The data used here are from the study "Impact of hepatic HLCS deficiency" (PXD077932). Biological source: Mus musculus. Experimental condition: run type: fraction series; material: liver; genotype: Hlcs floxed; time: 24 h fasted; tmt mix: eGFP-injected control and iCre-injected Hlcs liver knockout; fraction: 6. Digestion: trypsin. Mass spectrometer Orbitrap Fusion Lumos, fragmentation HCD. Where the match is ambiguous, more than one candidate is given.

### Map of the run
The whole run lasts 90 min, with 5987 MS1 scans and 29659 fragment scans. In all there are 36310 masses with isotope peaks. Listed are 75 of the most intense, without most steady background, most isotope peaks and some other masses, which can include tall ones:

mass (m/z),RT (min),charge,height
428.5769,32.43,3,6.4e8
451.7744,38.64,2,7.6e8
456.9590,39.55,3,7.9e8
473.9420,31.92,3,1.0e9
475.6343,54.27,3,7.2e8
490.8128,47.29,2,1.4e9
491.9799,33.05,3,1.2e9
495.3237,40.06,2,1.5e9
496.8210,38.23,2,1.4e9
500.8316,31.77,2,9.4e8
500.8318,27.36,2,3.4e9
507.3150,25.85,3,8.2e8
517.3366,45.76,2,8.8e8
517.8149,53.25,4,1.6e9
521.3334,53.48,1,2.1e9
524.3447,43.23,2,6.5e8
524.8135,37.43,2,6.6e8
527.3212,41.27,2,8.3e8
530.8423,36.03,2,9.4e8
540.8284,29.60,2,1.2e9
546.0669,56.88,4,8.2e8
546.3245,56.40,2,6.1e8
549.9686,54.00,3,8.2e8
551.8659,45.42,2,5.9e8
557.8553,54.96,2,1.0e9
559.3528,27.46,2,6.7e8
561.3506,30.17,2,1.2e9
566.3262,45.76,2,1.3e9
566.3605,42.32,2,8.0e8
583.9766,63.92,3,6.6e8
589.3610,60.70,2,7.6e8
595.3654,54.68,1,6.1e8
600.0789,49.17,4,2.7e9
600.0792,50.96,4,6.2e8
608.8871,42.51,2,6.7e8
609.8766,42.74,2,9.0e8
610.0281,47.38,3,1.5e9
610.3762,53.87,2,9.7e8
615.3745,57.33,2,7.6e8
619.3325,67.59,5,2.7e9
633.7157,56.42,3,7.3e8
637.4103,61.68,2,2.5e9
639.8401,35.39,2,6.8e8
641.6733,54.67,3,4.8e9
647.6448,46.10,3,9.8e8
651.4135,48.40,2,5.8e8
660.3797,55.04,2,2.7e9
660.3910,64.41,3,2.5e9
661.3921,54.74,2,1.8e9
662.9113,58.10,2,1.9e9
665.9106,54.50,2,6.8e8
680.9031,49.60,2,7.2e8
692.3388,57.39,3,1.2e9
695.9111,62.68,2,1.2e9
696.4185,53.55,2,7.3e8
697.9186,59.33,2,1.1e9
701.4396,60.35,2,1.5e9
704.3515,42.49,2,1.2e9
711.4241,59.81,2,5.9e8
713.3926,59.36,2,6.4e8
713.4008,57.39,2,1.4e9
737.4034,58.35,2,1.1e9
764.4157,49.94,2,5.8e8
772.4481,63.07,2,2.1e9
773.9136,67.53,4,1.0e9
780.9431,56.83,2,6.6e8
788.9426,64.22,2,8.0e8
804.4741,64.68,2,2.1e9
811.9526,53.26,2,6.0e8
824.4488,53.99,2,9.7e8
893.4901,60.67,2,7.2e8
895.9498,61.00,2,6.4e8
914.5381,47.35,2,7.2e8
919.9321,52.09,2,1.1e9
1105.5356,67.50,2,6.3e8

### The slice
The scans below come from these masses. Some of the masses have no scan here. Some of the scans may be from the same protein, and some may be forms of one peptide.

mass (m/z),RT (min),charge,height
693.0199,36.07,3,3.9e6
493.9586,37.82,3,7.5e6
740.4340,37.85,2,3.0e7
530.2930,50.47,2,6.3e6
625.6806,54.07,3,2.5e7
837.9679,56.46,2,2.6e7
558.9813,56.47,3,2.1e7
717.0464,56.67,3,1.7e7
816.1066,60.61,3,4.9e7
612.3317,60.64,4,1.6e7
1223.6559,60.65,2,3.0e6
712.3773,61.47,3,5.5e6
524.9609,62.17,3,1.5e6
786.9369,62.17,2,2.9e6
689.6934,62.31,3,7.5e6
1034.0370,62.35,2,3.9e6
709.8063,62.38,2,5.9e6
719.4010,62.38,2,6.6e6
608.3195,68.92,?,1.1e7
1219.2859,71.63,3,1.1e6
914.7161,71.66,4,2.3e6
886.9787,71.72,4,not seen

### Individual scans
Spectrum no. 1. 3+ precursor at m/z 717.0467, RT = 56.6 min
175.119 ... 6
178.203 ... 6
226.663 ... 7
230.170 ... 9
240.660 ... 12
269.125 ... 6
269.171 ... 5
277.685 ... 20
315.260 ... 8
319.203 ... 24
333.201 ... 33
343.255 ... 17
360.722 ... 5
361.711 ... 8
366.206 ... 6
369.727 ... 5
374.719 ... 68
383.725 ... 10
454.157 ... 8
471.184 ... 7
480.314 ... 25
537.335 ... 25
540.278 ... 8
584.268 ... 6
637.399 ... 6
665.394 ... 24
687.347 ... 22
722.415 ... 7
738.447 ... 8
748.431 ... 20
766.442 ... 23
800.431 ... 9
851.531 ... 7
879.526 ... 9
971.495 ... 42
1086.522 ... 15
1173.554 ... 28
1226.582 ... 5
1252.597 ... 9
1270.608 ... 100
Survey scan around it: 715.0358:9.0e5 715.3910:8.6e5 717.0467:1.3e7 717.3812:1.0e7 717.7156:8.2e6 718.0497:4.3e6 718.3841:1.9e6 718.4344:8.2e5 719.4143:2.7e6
Peptide candidates:
#1 [+229.1629]-IHGQTIPSDGNIFTYTR - 0.99
Protein: Aldehyde dehydrogenase, cytosolic 1 (Aldh1a7, O35945)
Matched peaks: y1 at 175.119 | cleaved tag at 230.170 | b2^2+ at 240.660 | b3^2+ at 269.171 | a1 at 315.260 | b4^2+ at 333.201 | b1 at 343.255 | b5-18^2+ at 374.719 | b5^2+ at 383.725 | int PSDGN at 471.184 | b2 at 480.314 | b3 at 537.335 | y4 at 540.278 | int PSDGNI at 584.268 | a4 at 637.399 | b4 at 665.394 | y5 at 687.347 | a5 at 738.447 | b5-18 at 748.431 | b5 at 766.442 | y6 at 800.431 | a6 at 851.531 | b6 at 879.526 | y8 at 971.495 | y9 at 1086.522 | y10 at 1173.554 | y11-18 at 1252.597 | y11 at 1270.608

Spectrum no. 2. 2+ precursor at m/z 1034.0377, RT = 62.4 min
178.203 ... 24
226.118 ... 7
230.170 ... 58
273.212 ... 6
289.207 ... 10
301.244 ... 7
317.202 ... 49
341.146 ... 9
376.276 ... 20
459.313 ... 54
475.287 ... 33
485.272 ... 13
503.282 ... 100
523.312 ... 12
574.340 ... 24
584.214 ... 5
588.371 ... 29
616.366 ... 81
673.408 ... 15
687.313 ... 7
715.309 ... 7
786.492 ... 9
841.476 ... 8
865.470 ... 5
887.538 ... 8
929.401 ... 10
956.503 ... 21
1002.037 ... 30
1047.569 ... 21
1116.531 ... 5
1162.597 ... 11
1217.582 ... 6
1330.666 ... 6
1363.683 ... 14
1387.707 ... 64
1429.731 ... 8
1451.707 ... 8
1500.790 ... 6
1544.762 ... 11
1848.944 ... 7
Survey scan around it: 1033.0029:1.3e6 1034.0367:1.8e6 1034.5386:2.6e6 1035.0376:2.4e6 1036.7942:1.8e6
Peptide candidates:
#1 [+229.1629]-SWLPQDC[+57.0215]TLVDM[+15.9949]K[+229.1629] - 0.99
Protein: Bifunctional phosphoribosylaminoimidazole carboxylase/phosphoribosylaminoimidazole succinocarboxamide synthetase (Paics, Q9DCL9)
Matched peaks: int PQ at 226.118 | cleaved tag at 230.170 | a1 at 289.207 | b1 at 317.202 | int PQD at 341.146 | y1 at 376.276 | y2-64 at 459.313 | a2 at 475.287 | b2-18 at 485.272 | b2 at 503.282 | y2 at 523.312 | y3-64 at 574.340 | a3 at 588.371 | b3 at 616.366 | y4-64 at 673.408 | int PQDC[+57.0215]TL at 715.309 | y5-64 at 786.492 | b5 at 841.476 | y6-64 at 887.538 | b6 at 956.503 | p-64^2+ at 1002.037 | y7-64 at 1047.569 | b7 at 1116.531 | y8-64 at 1162.597 | b8 at 1217.582 | b9 at 1330.666 | y10-64 at 1387.707 | b10 at 1429.731 | y10 at 1451.707 | y11-64 at 1500.790 | b11 at 1544.762

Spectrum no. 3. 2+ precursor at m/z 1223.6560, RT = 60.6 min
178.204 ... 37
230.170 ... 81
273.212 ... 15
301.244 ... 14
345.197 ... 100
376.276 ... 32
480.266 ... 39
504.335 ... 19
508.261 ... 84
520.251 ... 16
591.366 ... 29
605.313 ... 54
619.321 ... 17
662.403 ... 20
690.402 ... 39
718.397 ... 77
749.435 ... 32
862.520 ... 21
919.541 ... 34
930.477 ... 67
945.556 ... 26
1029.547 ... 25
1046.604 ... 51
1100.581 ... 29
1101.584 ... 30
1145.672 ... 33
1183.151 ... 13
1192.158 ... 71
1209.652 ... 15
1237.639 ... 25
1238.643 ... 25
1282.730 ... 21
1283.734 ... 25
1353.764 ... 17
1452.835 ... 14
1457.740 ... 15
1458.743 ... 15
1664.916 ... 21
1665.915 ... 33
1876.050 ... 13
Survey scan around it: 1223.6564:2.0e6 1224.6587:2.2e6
Peptide candidates:
#1 [+229.1629]-DYPLPDVAHVTM[+15.9949]LSASQK[+229.1629] - 0.99
Protein: Cytochrome c oxidase subunit 4 isoform 1, mitochondrial (Cox4i1, P19783)
Matched peaks: cleaved tag at 230.170 | b1 at 345.197 | y1 at 376.276 | a2 at 480.266 | y2 at 504.335 | b2 at 508.261 | int PDVAH at 520.251 | y3 at 591.366 | b3 at 605.313 | b9^2+ at 619.321 | y4 at 662.403 | a4 at 690.402 | b4 at 718.397 | y5 at 749.435 | y6 at 862.520 | b6 at 930.477 | y7-64 at 945.556 | b7 at 1029.547 | y8-64 at 1046.604 | b8 at 1100.581 | b8 iso1 at 1101.584 | y9-64 at 1145.672 | a9 at 1209.652 | b9 at 1237.639 | b9 iso1 at 1238.643 | y10-64 at 1282.730 | y10-64 iso1 at 1283.734 | y11-64 at 1353.764 | y12-64 at 1452.835 | y14-64 at 1664.916 | y14-64 iso1 at 1665.915

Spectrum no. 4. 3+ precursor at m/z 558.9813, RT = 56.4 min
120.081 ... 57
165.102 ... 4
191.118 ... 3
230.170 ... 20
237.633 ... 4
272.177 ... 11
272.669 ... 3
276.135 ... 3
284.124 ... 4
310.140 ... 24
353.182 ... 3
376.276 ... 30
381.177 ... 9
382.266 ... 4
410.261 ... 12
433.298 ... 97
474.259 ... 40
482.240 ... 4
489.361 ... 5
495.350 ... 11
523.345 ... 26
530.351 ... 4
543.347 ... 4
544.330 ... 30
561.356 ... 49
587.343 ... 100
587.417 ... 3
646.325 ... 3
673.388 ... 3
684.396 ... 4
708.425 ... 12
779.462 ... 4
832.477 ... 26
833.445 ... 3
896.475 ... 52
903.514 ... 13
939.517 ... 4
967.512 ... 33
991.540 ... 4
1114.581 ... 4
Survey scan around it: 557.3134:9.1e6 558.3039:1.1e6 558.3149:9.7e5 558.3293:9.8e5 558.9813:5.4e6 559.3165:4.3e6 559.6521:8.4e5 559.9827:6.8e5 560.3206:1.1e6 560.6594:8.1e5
Peptide candidates:
#1 [+229.1629]-PM[+15.9949]LPPDAFQGK[+229.1629] - 0.95
Protein: 2,4-dienoyl-CoA reductase [(3E)-enoyl-CoA-producing], mitochondrial (Decr1, Q9CQ62)
Matched peaks: F immonium at 120.081 | cleaved tag at 230.170 | y3-17^2+ at 272.669 | int FQ at 276.135 | int PDA at 284.124 | int PPD at 310.140 | y1 at 376.276 | int PPDA at 381.177 | b2-64 at 410.261 | y2 at 433.298 | b2 at 474.259 | b3-64 at 523.345 | y3-18 at 543.347 | y3-17 at 544.330 | y3 at 561.356 | b3 at 587.343 | b4 at 684.396 | y4 at 708.425 | y5 at 779.462 | b6-64 at 832.477 | b6 at 896.475 | b7-64 at 903.514 | a7 at 939.517 | b7 at 967.512 | y7 at 991.540 | b8 at 1114.581

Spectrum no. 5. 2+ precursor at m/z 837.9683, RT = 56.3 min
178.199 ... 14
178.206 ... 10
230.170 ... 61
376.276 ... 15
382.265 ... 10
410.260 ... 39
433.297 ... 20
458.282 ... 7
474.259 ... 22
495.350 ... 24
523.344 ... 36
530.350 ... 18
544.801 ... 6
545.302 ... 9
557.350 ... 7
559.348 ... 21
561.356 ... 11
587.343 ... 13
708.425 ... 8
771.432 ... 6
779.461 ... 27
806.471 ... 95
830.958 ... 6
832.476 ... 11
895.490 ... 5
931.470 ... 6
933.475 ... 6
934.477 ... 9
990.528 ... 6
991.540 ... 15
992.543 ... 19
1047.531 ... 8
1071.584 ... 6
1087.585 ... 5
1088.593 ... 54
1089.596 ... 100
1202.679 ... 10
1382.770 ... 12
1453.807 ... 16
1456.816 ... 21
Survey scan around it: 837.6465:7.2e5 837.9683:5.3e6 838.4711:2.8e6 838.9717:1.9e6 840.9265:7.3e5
The same neutral mass as scan 4, in a different charge state and at about the same time. The peaks in common include that scan's b2, b3, y1, y2, y3, y4, y5 and y7.
Peptide candidates:
#1 [+229.1629]-PM[+15.9949]LPPDAFQGK[+229.1629] - 0.95
Protein: 2,4-dienoyl-CoA reductase [(3E)-enoyl-CoA-producing], mitochondrial (Decr1, Q9CQ62)
Matched peaks: cleaved tag at 230.170 | y1 at 376.276 | b2-64 at 410.260 | y2 at 433.297 | b2 at 474.259 | b3-64 at 523.344 | y8^2+ at 544.801 | a3 at 559.348 | y3 at 561.356 | b3 at 587.343 | y4 at 708.425 | y5 at 779.461 | b6-64 at 832.476 | y7 at 991.540 | y8 at 1088.593

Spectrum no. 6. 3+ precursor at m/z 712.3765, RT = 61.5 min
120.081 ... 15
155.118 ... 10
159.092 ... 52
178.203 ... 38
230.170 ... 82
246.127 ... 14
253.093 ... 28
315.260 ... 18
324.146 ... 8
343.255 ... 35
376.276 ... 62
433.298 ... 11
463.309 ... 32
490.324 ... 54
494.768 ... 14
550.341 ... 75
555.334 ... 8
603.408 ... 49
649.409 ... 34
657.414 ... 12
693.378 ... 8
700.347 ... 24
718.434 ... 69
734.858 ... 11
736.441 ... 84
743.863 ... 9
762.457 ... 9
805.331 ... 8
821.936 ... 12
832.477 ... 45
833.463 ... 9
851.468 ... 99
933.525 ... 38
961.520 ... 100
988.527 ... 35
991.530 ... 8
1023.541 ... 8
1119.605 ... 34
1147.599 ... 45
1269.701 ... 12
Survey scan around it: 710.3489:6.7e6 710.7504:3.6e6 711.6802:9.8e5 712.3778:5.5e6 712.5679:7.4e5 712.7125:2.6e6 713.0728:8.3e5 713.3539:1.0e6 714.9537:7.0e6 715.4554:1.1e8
Peptide candidates:
#1 [+229.1629]-IFIN[+0.9840]NEWHDSVSSK[+229.1629] - 0.95
Protein: Aldehyde dehydrogenase, cytosolic 1 (Aldh1a7, O35945)
Matched peaks: F immonium at 120.081 | W immonium at 159.092 | cleaved tag at 230.170 | int HD at 253.093 | a1 at 315.260 | int WH at 324.146 | b1 at 343.255 | y1 at 376.276 | y2 at 463.309 | b2 at 490.324 | y7^2+ at 494.768 | y3 at 550.341 | b3 at 603.408 | y4 at 649.409 | b9^2+ at 700.347 | b4 at 718.434 | b10-18^2+ at 734.858 | y5 at 736.441 | b10^2+ at 743.863 | b5 at 832.477 | y6-18 at 833.463 | y6 at 851.468 | a6 at 933.525 | b6 at 961.520 | y7 at 988.527 | a7 at 1119.605 | b7 at 1147.599

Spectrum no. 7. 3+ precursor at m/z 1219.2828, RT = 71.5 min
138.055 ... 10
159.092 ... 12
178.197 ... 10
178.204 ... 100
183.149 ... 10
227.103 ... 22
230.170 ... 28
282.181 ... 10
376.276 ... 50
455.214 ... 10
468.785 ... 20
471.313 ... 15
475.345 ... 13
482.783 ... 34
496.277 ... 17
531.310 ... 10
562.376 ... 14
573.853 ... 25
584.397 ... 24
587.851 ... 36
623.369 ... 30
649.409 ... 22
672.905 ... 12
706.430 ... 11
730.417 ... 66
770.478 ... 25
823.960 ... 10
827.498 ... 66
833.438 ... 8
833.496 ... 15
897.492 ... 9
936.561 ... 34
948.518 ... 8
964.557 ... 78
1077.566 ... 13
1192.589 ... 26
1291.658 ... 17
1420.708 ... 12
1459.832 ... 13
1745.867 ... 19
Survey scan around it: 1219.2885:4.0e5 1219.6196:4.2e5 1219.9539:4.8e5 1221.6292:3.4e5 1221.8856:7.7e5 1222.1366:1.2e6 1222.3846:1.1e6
Peptide candidates:
#1 [+229.1629]-IQLWGHPIAVDWAEPEVEVDEDTM[+15.9949]SSVK[+229.1629] isolated at M+1 - 0.98
Protein: APOBEC1 complementation factor (A1cf, Q5YD48)
Matched peaks: W immonium at 159.092 | int EP at 227.103 | cleaved tag at 230.170 | int PIA at 282.181 | y1 at 376.276 | int EPEV at 455.214 | b2 at 471.313 | y2 at 475.345 | b6^2+ at 482.783 | int PIAVD at 496.277 | b7^2+ at 531.310 | y3 at 562.376 | b3 at 584.397 | b8^2+ at 587.851 | b9^2+ at 623.369 | y4 at 649.409 | b10^2+ at 672.905 | b11^2+ at 730.417 | b4 at 770.478 | b5 at 827.498 | y6-64 at 833.496 | y6 at 897.492 | a6 at 936.561 | y7-64 at 948.518 | b6 at 964.557 | b17-17^2+ at 1077.566 | y9-64 at 1192.589 | y10-64 at 1291.658 | y11-64 at 1420.708 | b11 at 1459.832 | y14-64 at 1745.867

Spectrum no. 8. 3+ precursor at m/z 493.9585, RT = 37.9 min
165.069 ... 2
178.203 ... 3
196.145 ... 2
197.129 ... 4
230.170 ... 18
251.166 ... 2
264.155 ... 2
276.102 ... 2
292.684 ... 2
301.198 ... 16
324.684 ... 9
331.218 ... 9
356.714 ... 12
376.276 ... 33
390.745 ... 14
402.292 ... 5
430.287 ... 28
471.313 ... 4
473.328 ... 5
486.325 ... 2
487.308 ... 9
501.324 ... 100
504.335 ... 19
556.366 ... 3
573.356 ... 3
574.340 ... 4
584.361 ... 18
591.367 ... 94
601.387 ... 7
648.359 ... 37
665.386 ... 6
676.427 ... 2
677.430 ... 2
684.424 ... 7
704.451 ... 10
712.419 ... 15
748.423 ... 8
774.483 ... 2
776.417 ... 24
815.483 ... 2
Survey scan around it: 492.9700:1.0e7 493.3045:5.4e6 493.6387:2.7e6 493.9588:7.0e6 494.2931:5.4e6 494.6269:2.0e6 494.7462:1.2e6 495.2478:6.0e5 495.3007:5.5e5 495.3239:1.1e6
Peptide candidates:
#1 [+229.1629]-TVAM[+15.9949]QISQK[+229.1629] - 0.99
Protein: Aldehyde dehydrogenase, cytosolic 1 (Aldh1a7, O35945)
Matched peaks: cleaved tag at 230.170 | int M[+15.9949]Q at 276.102 | b1 at 331.218 | y1 at 376.276 | a2 at 402.292 | b2 at 430.287 | a3 at 473.328 | y2-18 at 486.325 | y2-17 at 487.308 | b3 at 501.324 | y2 at 504.335 | y3-18 at 573.356 | y3-17 at 574.340 | b4-64 at 584.361 | y3 at 591.367 | b4 at 648.359 | y4 at 704.451 | b5-64 at 712.419 | a5 at 748.423 | b5 at 776.417 | y5-17 at 815.483

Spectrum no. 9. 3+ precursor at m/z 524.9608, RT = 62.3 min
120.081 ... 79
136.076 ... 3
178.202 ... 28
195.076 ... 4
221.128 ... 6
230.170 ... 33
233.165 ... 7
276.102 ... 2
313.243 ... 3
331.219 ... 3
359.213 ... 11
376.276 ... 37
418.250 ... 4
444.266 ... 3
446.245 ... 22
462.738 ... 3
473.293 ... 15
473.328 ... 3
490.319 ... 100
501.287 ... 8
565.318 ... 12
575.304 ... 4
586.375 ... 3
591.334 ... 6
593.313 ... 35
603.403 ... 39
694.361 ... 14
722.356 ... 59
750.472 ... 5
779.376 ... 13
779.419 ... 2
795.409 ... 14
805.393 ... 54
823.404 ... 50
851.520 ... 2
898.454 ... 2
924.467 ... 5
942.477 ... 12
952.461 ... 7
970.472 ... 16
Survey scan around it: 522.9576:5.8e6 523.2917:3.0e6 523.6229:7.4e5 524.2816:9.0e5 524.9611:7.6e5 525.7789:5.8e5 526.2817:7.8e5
Peptide candidates:
#1 [+229.1629]-ESFETFINK[+229.1629] - 0.99
Protein: Cullin-4A (Cul4a, Q3TCH7)
Matched peaks: F immonium at 120.081 | cleaved tag at 230.170 | a1 at 331.219 | b1 at 359.213 | y1 at 376.276 | a2 at 418.250 | b2 at 446.245 | y2-17 at 473.293 | y2 at 490.319 | a3 at 565.318 | b3-18 at 575.304 | y3-17 at 586.375 | b3 at 593.313 | y3 at 603.403 | a4 at 694.361 | b4 at 722.356 | y4 at 750.472 | a5 at 795.409 | b5-18 at 805.393 | b5 at 823.404 | y5 at 851.520 | a6 at 942.477 | b6-18 at 952.461 | b6 at 970.472

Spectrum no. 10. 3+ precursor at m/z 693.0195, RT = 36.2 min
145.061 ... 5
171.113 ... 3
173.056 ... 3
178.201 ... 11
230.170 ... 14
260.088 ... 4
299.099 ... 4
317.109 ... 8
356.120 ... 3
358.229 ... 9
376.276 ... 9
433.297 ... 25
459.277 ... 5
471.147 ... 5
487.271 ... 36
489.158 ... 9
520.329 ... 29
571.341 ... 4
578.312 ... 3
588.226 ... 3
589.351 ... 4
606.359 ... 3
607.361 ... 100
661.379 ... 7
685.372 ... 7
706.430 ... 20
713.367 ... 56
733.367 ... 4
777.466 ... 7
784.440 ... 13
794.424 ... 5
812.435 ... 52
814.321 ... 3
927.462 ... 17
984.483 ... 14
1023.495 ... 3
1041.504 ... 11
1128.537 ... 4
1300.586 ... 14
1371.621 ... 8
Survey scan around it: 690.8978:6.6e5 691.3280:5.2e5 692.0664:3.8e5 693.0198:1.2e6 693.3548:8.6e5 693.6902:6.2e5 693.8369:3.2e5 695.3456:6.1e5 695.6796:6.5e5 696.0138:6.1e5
Peptide candidates:
#1 [+229.1629]-QEPEVN[+0.9840]GGSGDAVSSGK[+229.1629] - 0.99
Protein: Nuclear autoantigenic sperm protein (Nasp, Q99MD9)
Matched peaks: int GS at 145.061 | int AV at 171.113 | int N[+0.9840]G at 173.056 | cleaved tag at 230.170 | int SGD at 260.088 | int N[+0.9840]GGS at 317.109 | b1 at 358.229 | y1 at 376.276 | y2 at 433.297 | a2 at 459.277 | b2 at 487.271 | y3 at 520.329 | y4-18 at 589.351 | y4 at 607.361 | a4 at 685.372 | y5 at 706.430 | b4 at 713.367 | y6 at 777.466 | a5 at 784.440 | b5-18 at 794.424 | b5 at 812.435 | b6 at 927.462 | b7 at 984.483 | b8-18 at 1023.495 | b8 at 1041.504 | b9 at 1128.537 | b11 at 1300.586 | b12 at 1371.621

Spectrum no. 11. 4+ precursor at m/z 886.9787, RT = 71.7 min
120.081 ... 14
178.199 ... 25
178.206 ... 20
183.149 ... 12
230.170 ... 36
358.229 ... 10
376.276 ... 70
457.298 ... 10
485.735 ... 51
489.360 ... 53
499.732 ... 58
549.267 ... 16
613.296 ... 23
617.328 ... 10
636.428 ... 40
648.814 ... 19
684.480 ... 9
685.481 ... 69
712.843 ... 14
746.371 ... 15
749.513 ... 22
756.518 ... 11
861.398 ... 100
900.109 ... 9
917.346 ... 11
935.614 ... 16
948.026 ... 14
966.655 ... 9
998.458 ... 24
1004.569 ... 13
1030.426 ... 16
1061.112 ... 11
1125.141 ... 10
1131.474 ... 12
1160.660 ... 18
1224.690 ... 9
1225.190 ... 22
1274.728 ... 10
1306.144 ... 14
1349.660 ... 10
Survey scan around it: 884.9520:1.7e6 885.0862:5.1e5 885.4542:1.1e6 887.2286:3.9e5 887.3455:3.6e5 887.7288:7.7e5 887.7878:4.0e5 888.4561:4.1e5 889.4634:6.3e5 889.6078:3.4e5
Peptide candidates:
#1 [+229.1629]-QVC[+57.0215]EDHVQAQILPFREDSLDSVLFLK[+229.1629] - 0.99
Protein: Cullin-4A (Cul4a, Q3TCH7)
Matched peaks: F immonium at 120.081 | cleaved tag at 230.170 | b1 at 358.229 | y1 at 376.276 | b2 at 457.298 | y2 at 489.360 | b6^2+ at 499.732 | b7^2+ at 549.267 | b8^2+ at 613.296 | b3 at 617.328 | y3 at 636.428 | b9^2+ at 648.814 | b10^2+ at 712.843 | b4 at 746.371 | y4 at 749.513 | b5 at 861.398 | y6 at 935.614 | y14^2+ at 948.026 | b6 at 998.458 | y15^2+ at 1004.569 | y16^2+ at 1061.112 | y17^2+ at 1125.141 | y18^2+ at 1160.660 | y19^2+ at 1224.690 | y19^2+ iso1 at 1225.190

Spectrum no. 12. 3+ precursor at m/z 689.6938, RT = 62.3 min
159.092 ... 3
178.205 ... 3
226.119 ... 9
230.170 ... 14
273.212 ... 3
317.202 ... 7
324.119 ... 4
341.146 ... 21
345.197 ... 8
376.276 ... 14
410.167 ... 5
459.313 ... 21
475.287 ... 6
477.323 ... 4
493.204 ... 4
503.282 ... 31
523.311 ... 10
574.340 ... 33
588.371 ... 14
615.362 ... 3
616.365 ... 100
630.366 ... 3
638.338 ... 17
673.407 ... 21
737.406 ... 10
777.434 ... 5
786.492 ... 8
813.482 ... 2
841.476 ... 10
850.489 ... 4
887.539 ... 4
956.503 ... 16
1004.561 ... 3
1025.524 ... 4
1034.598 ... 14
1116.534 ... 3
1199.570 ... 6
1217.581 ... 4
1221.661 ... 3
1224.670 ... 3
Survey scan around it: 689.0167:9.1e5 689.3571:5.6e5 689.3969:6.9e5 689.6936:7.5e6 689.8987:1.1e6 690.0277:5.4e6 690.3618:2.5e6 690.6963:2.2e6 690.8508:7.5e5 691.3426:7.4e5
Same neutral mass as scan 2, at another charge and at about the same time. The peaks in common include that scan's b2, b3, b5, b6, b7, b8, y1 and y2.
Peptide candidates:
#1 [+229.1629]-SWLPQDC[+57.0215]TLVDM[+15.9949]K[+229.1629] - 0.99
Protein: Bifunctional phosphoribosylaminoimidazole carboxylase/phosphoribosylaminoimidazole succinocarboxamide synthetase (Paics, Q9DCL9)
Matched peaks: W immonium at 159.092 | int PQ at 226.119 | cleaved tag at 230.170 | b1 at 317.202 | int PQD at 341.146 | y1 at 376.276 | y2-64 at 459.313 | a2 at 475.287 | b2 at 503.282 | y2 at 523.311 | y3-64 at 574.340 | a3 at 588.371 | b3 at 616.365 | y3 at 638.338 | y4-64 at 673.407 | y4 at 737.406 | y5-64 at 786.492 | a5 at 813.482 | b5 at 841.476 | y5 at 850.489 | y6-64 at 887.539 | b6 at 956.503 | b7 at 1116.534 | b8-18 at 1199.570 | b8 at 1217.581

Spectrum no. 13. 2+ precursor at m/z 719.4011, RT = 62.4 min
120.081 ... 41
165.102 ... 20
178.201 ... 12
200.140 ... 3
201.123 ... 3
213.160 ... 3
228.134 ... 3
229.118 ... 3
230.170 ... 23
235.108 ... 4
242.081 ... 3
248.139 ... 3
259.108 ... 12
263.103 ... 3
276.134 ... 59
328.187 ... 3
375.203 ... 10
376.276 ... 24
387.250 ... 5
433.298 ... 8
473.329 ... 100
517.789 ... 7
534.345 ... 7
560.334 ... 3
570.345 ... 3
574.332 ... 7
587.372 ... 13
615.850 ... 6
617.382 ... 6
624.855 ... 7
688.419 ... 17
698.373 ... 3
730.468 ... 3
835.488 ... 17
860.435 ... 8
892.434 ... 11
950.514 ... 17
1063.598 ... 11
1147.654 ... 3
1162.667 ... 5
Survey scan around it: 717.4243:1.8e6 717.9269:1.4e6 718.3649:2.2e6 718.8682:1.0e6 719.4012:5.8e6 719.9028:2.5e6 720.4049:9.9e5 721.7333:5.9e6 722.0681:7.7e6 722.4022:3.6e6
Peptide candidates:
#1 FQVLDFTNPK[+229.1629] - 0.99
Protein: Large ribosomal subunit protein uL1m (Mrpl1, Q99N96)
Matched peaks: F immonium at 120.081 | int QV-28 at 200.140 | int LD-28 at 201.123 | int VL at 213.160 | int QV at 228.134 | int LD at 229.118 | cleaved tag at 230.170 | int DF-28 at 235.108 | a2 at 248.139 | b2-17 at 259.108 | int DF at 263.103 | b2 at 276.134 | int VLD at 328.187 | b3 at 375.203 | y1 at 376.276 | y2 at 473.329 | y3-17 at 570.345 | y3 at 587.372 | y4 at 688.419 | y5 at 835.488 | y6 at 950.514 | y7 at 1063.598 | y8 at 1162.667

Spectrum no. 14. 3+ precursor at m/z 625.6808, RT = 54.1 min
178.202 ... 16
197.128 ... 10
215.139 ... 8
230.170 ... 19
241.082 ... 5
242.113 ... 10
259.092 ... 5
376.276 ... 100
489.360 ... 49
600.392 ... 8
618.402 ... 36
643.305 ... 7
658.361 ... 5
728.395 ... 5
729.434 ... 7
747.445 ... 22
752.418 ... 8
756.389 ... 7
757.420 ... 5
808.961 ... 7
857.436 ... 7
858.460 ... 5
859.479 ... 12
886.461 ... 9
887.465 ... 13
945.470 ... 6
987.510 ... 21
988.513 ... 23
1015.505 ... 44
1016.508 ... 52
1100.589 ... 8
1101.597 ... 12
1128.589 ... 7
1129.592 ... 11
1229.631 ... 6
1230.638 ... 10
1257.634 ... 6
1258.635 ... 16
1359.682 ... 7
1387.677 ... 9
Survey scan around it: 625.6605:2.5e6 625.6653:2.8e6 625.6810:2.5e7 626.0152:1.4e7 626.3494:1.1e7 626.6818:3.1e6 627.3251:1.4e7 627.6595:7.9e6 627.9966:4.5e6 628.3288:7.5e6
Peptide candidates:
#1 ASTLLRDEELEEIK[+229.1629] - 0.99
Protein: Calcineurin B homologous protein 1 (Chp1, P61022)
Matched peaks: int TL-18 at 197.128 | int TL at 215.139 | cleaved tag at 230.170 | int EE-18 at 241.082 | b3-18 at 242.113 | int EE at 259.092 | y1 at 376.276 | y2 at 489.360 | y3-18 at 600.392 | y3 at 618.402 | y4-18 at 729.434 | y4 at 747.445 | b7 at 757.420 | b8 at 886.461 | a9 at 987.510 | a9 iso1 at 988.513 | b9 at 1015.505 | b9 iso1 at 1016.508 | a10 at 1100.589 | y7-17 at 1101.597 | b10 at 1128.589 | a11 at 1229.631 | b11 at 1257.634

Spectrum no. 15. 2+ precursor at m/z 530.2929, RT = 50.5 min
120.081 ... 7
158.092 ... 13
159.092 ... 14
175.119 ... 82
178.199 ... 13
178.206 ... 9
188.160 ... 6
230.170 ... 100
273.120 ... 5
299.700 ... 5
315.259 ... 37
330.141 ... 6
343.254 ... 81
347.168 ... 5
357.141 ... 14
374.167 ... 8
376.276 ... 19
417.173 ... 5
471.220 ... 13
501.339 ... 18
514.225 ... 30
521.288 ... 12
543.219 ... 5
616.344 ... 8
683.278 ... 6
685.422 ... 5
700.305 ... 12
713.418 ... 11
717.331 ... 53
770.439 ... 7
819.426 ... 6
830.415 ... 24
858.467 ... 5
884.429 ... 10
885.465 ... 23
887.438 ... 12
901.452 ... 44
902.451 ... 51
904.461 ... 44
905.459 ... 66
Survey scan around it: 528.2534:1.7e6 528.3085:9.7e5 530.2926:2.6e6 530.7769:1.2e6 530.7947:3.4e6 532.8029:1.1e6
Peptide candidates:
#1 [+229.1629]-LWPSGDR - 0.95
Protein: Bifunctional phosphoribosylaminoimidazole carboxylase/phosphoribosylaminoimidazole succinocarboxamide synthetase (Paics, Q9DCL9)
Matched peaks: y1-17 at 158.092 | W immonium at 159.092 | y1 at 175.119 | cleaved tag at 230.170 | y2-17 at 273.120 | a1 at 315.259 | y3-17 at 330.141 | b1 at 343.254 | y3 at 347.168 | int PSGD at 357.141 | y4-17 at 417.173 | a2 at 501.339 | y5-17 at 514.225 | p-18^2+ at 521.288 | a4 at 685.422 | y6-17 at 700.305 | b4 at 713.418 | y6 at 717.331 | b5 at 770.439 | b6 at 885.465

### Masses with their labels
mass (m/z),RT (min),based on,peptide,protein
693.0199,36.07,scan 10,[+229.1629]-QEPEVN[+0.9840]GGSGDAVSSGK[+229.1629],Nasp
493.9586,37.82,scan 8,[+229.1629]-TVAM[+15.9949]QISQK[+229.1629],Aldh1a7
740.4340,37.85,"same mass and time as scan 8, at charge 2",[+229.1629]-TVAM[+15.9949]QISQK[+229.1629],Aldh1a7
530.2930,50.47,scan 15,[+229.1629]-LWPSGDR,Paics
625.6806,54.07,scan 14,ASTLLRDEELEEIK[+229.1629],Chp1
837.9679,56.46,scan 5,[+229.1629]-PM[+15.9949]LPPDAFQGK[+229.1629],Decr1
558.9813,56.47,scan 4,[+229.1629]-PM[+15.9949]LPPDAFQGK[+229.1629],Decr1
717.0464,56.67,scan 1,[+229.1629]-IHGQTIPSDGNIFTYTR,Aldh1a7
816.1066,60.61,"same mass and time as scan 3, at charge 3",[+229.1629]-DYPLPDVAHVTM[+15.9949]LSASQK[+229.1629],Cox4i1
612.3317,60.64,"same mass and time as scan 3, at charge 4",[+229.1629]-DYPLPDVAHVTM[+15.9949]LSASQK[+229.1629],Cox4i1
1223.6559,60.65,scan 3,[+229.1629]-DYPLPDVAHVTM[+15.9949]LSASQK[+229.1629],Cox4i1
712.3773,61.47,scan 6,[+229.1629]-IFIN[+0.9840]NEWHDSVSSK[+229.1629],Aldh1a7
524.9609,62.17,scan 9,[+229.1629]-ESFETFINK[+229.1629],Cul4a
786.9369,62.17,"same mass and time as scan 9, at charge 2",[+229.1629]-ESFETFINK[+229.1629],Cul4a
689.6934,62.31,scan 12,[+229.1629]-SWLPQDC[+57.0215]TLVDM[+15.9949]K[+229.1629],Paics
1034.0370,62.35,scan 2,[+229.1629]-SWLPQDC[+57.0215]TLVDM[+15.9949]K[+229.1629],Paics
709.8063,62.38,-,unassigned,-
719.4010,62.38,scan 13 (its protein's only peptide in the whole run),FQVLDFTNPK[+229.1629],Mrpl1 (rests on one peptide)
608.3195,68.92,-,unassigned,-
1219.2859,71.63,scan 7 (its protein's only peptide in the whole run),[+229.1629]-IQLWGHPIAVDWAEPEVEVDEDTM[+15.9949]SSVK[+229.1629] isolated at M+1,A1cf (rests on one peptide)
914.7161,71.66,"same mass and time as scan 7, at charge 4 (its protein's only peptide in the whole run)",[+229.1629]-IQLWGHPIAVDWAEPEVEVDEDTM[+15.9949]SSVK[+229.1629] isolated at M+1,A1cf (rests on one peptide)
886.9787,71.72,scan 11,[+229.1629]-QVC[+57.0215]EDHVQAQILPFREDSLDSVLFLK[+229.1629],Cul4a

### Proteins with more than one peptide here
- Scans 1, 6 and 8: 3 peptides of Aldehyde dehydrogenase, cytosolic 1 (Aldh1a7, O35945). These scans cover residues 23-36, 140-156 and 491-499 of its 501 residues.
- Scans 2, 12 and 15: 2 peptides of Bifunctional phosphoribosylaminoimidazole carboxylase/phosphoribosylaminoimidazole succinocarboxamide synthetase (Paics, Q9DCL9). These scans cover residues 179-191 and 216-222 of its 425 residues.
- Scans 9 and 11: 2 peptides of Cullin-4A (Cul4a, Q3TCH7). These scans cover residues 108-133 and 392-400 of its 759 residues.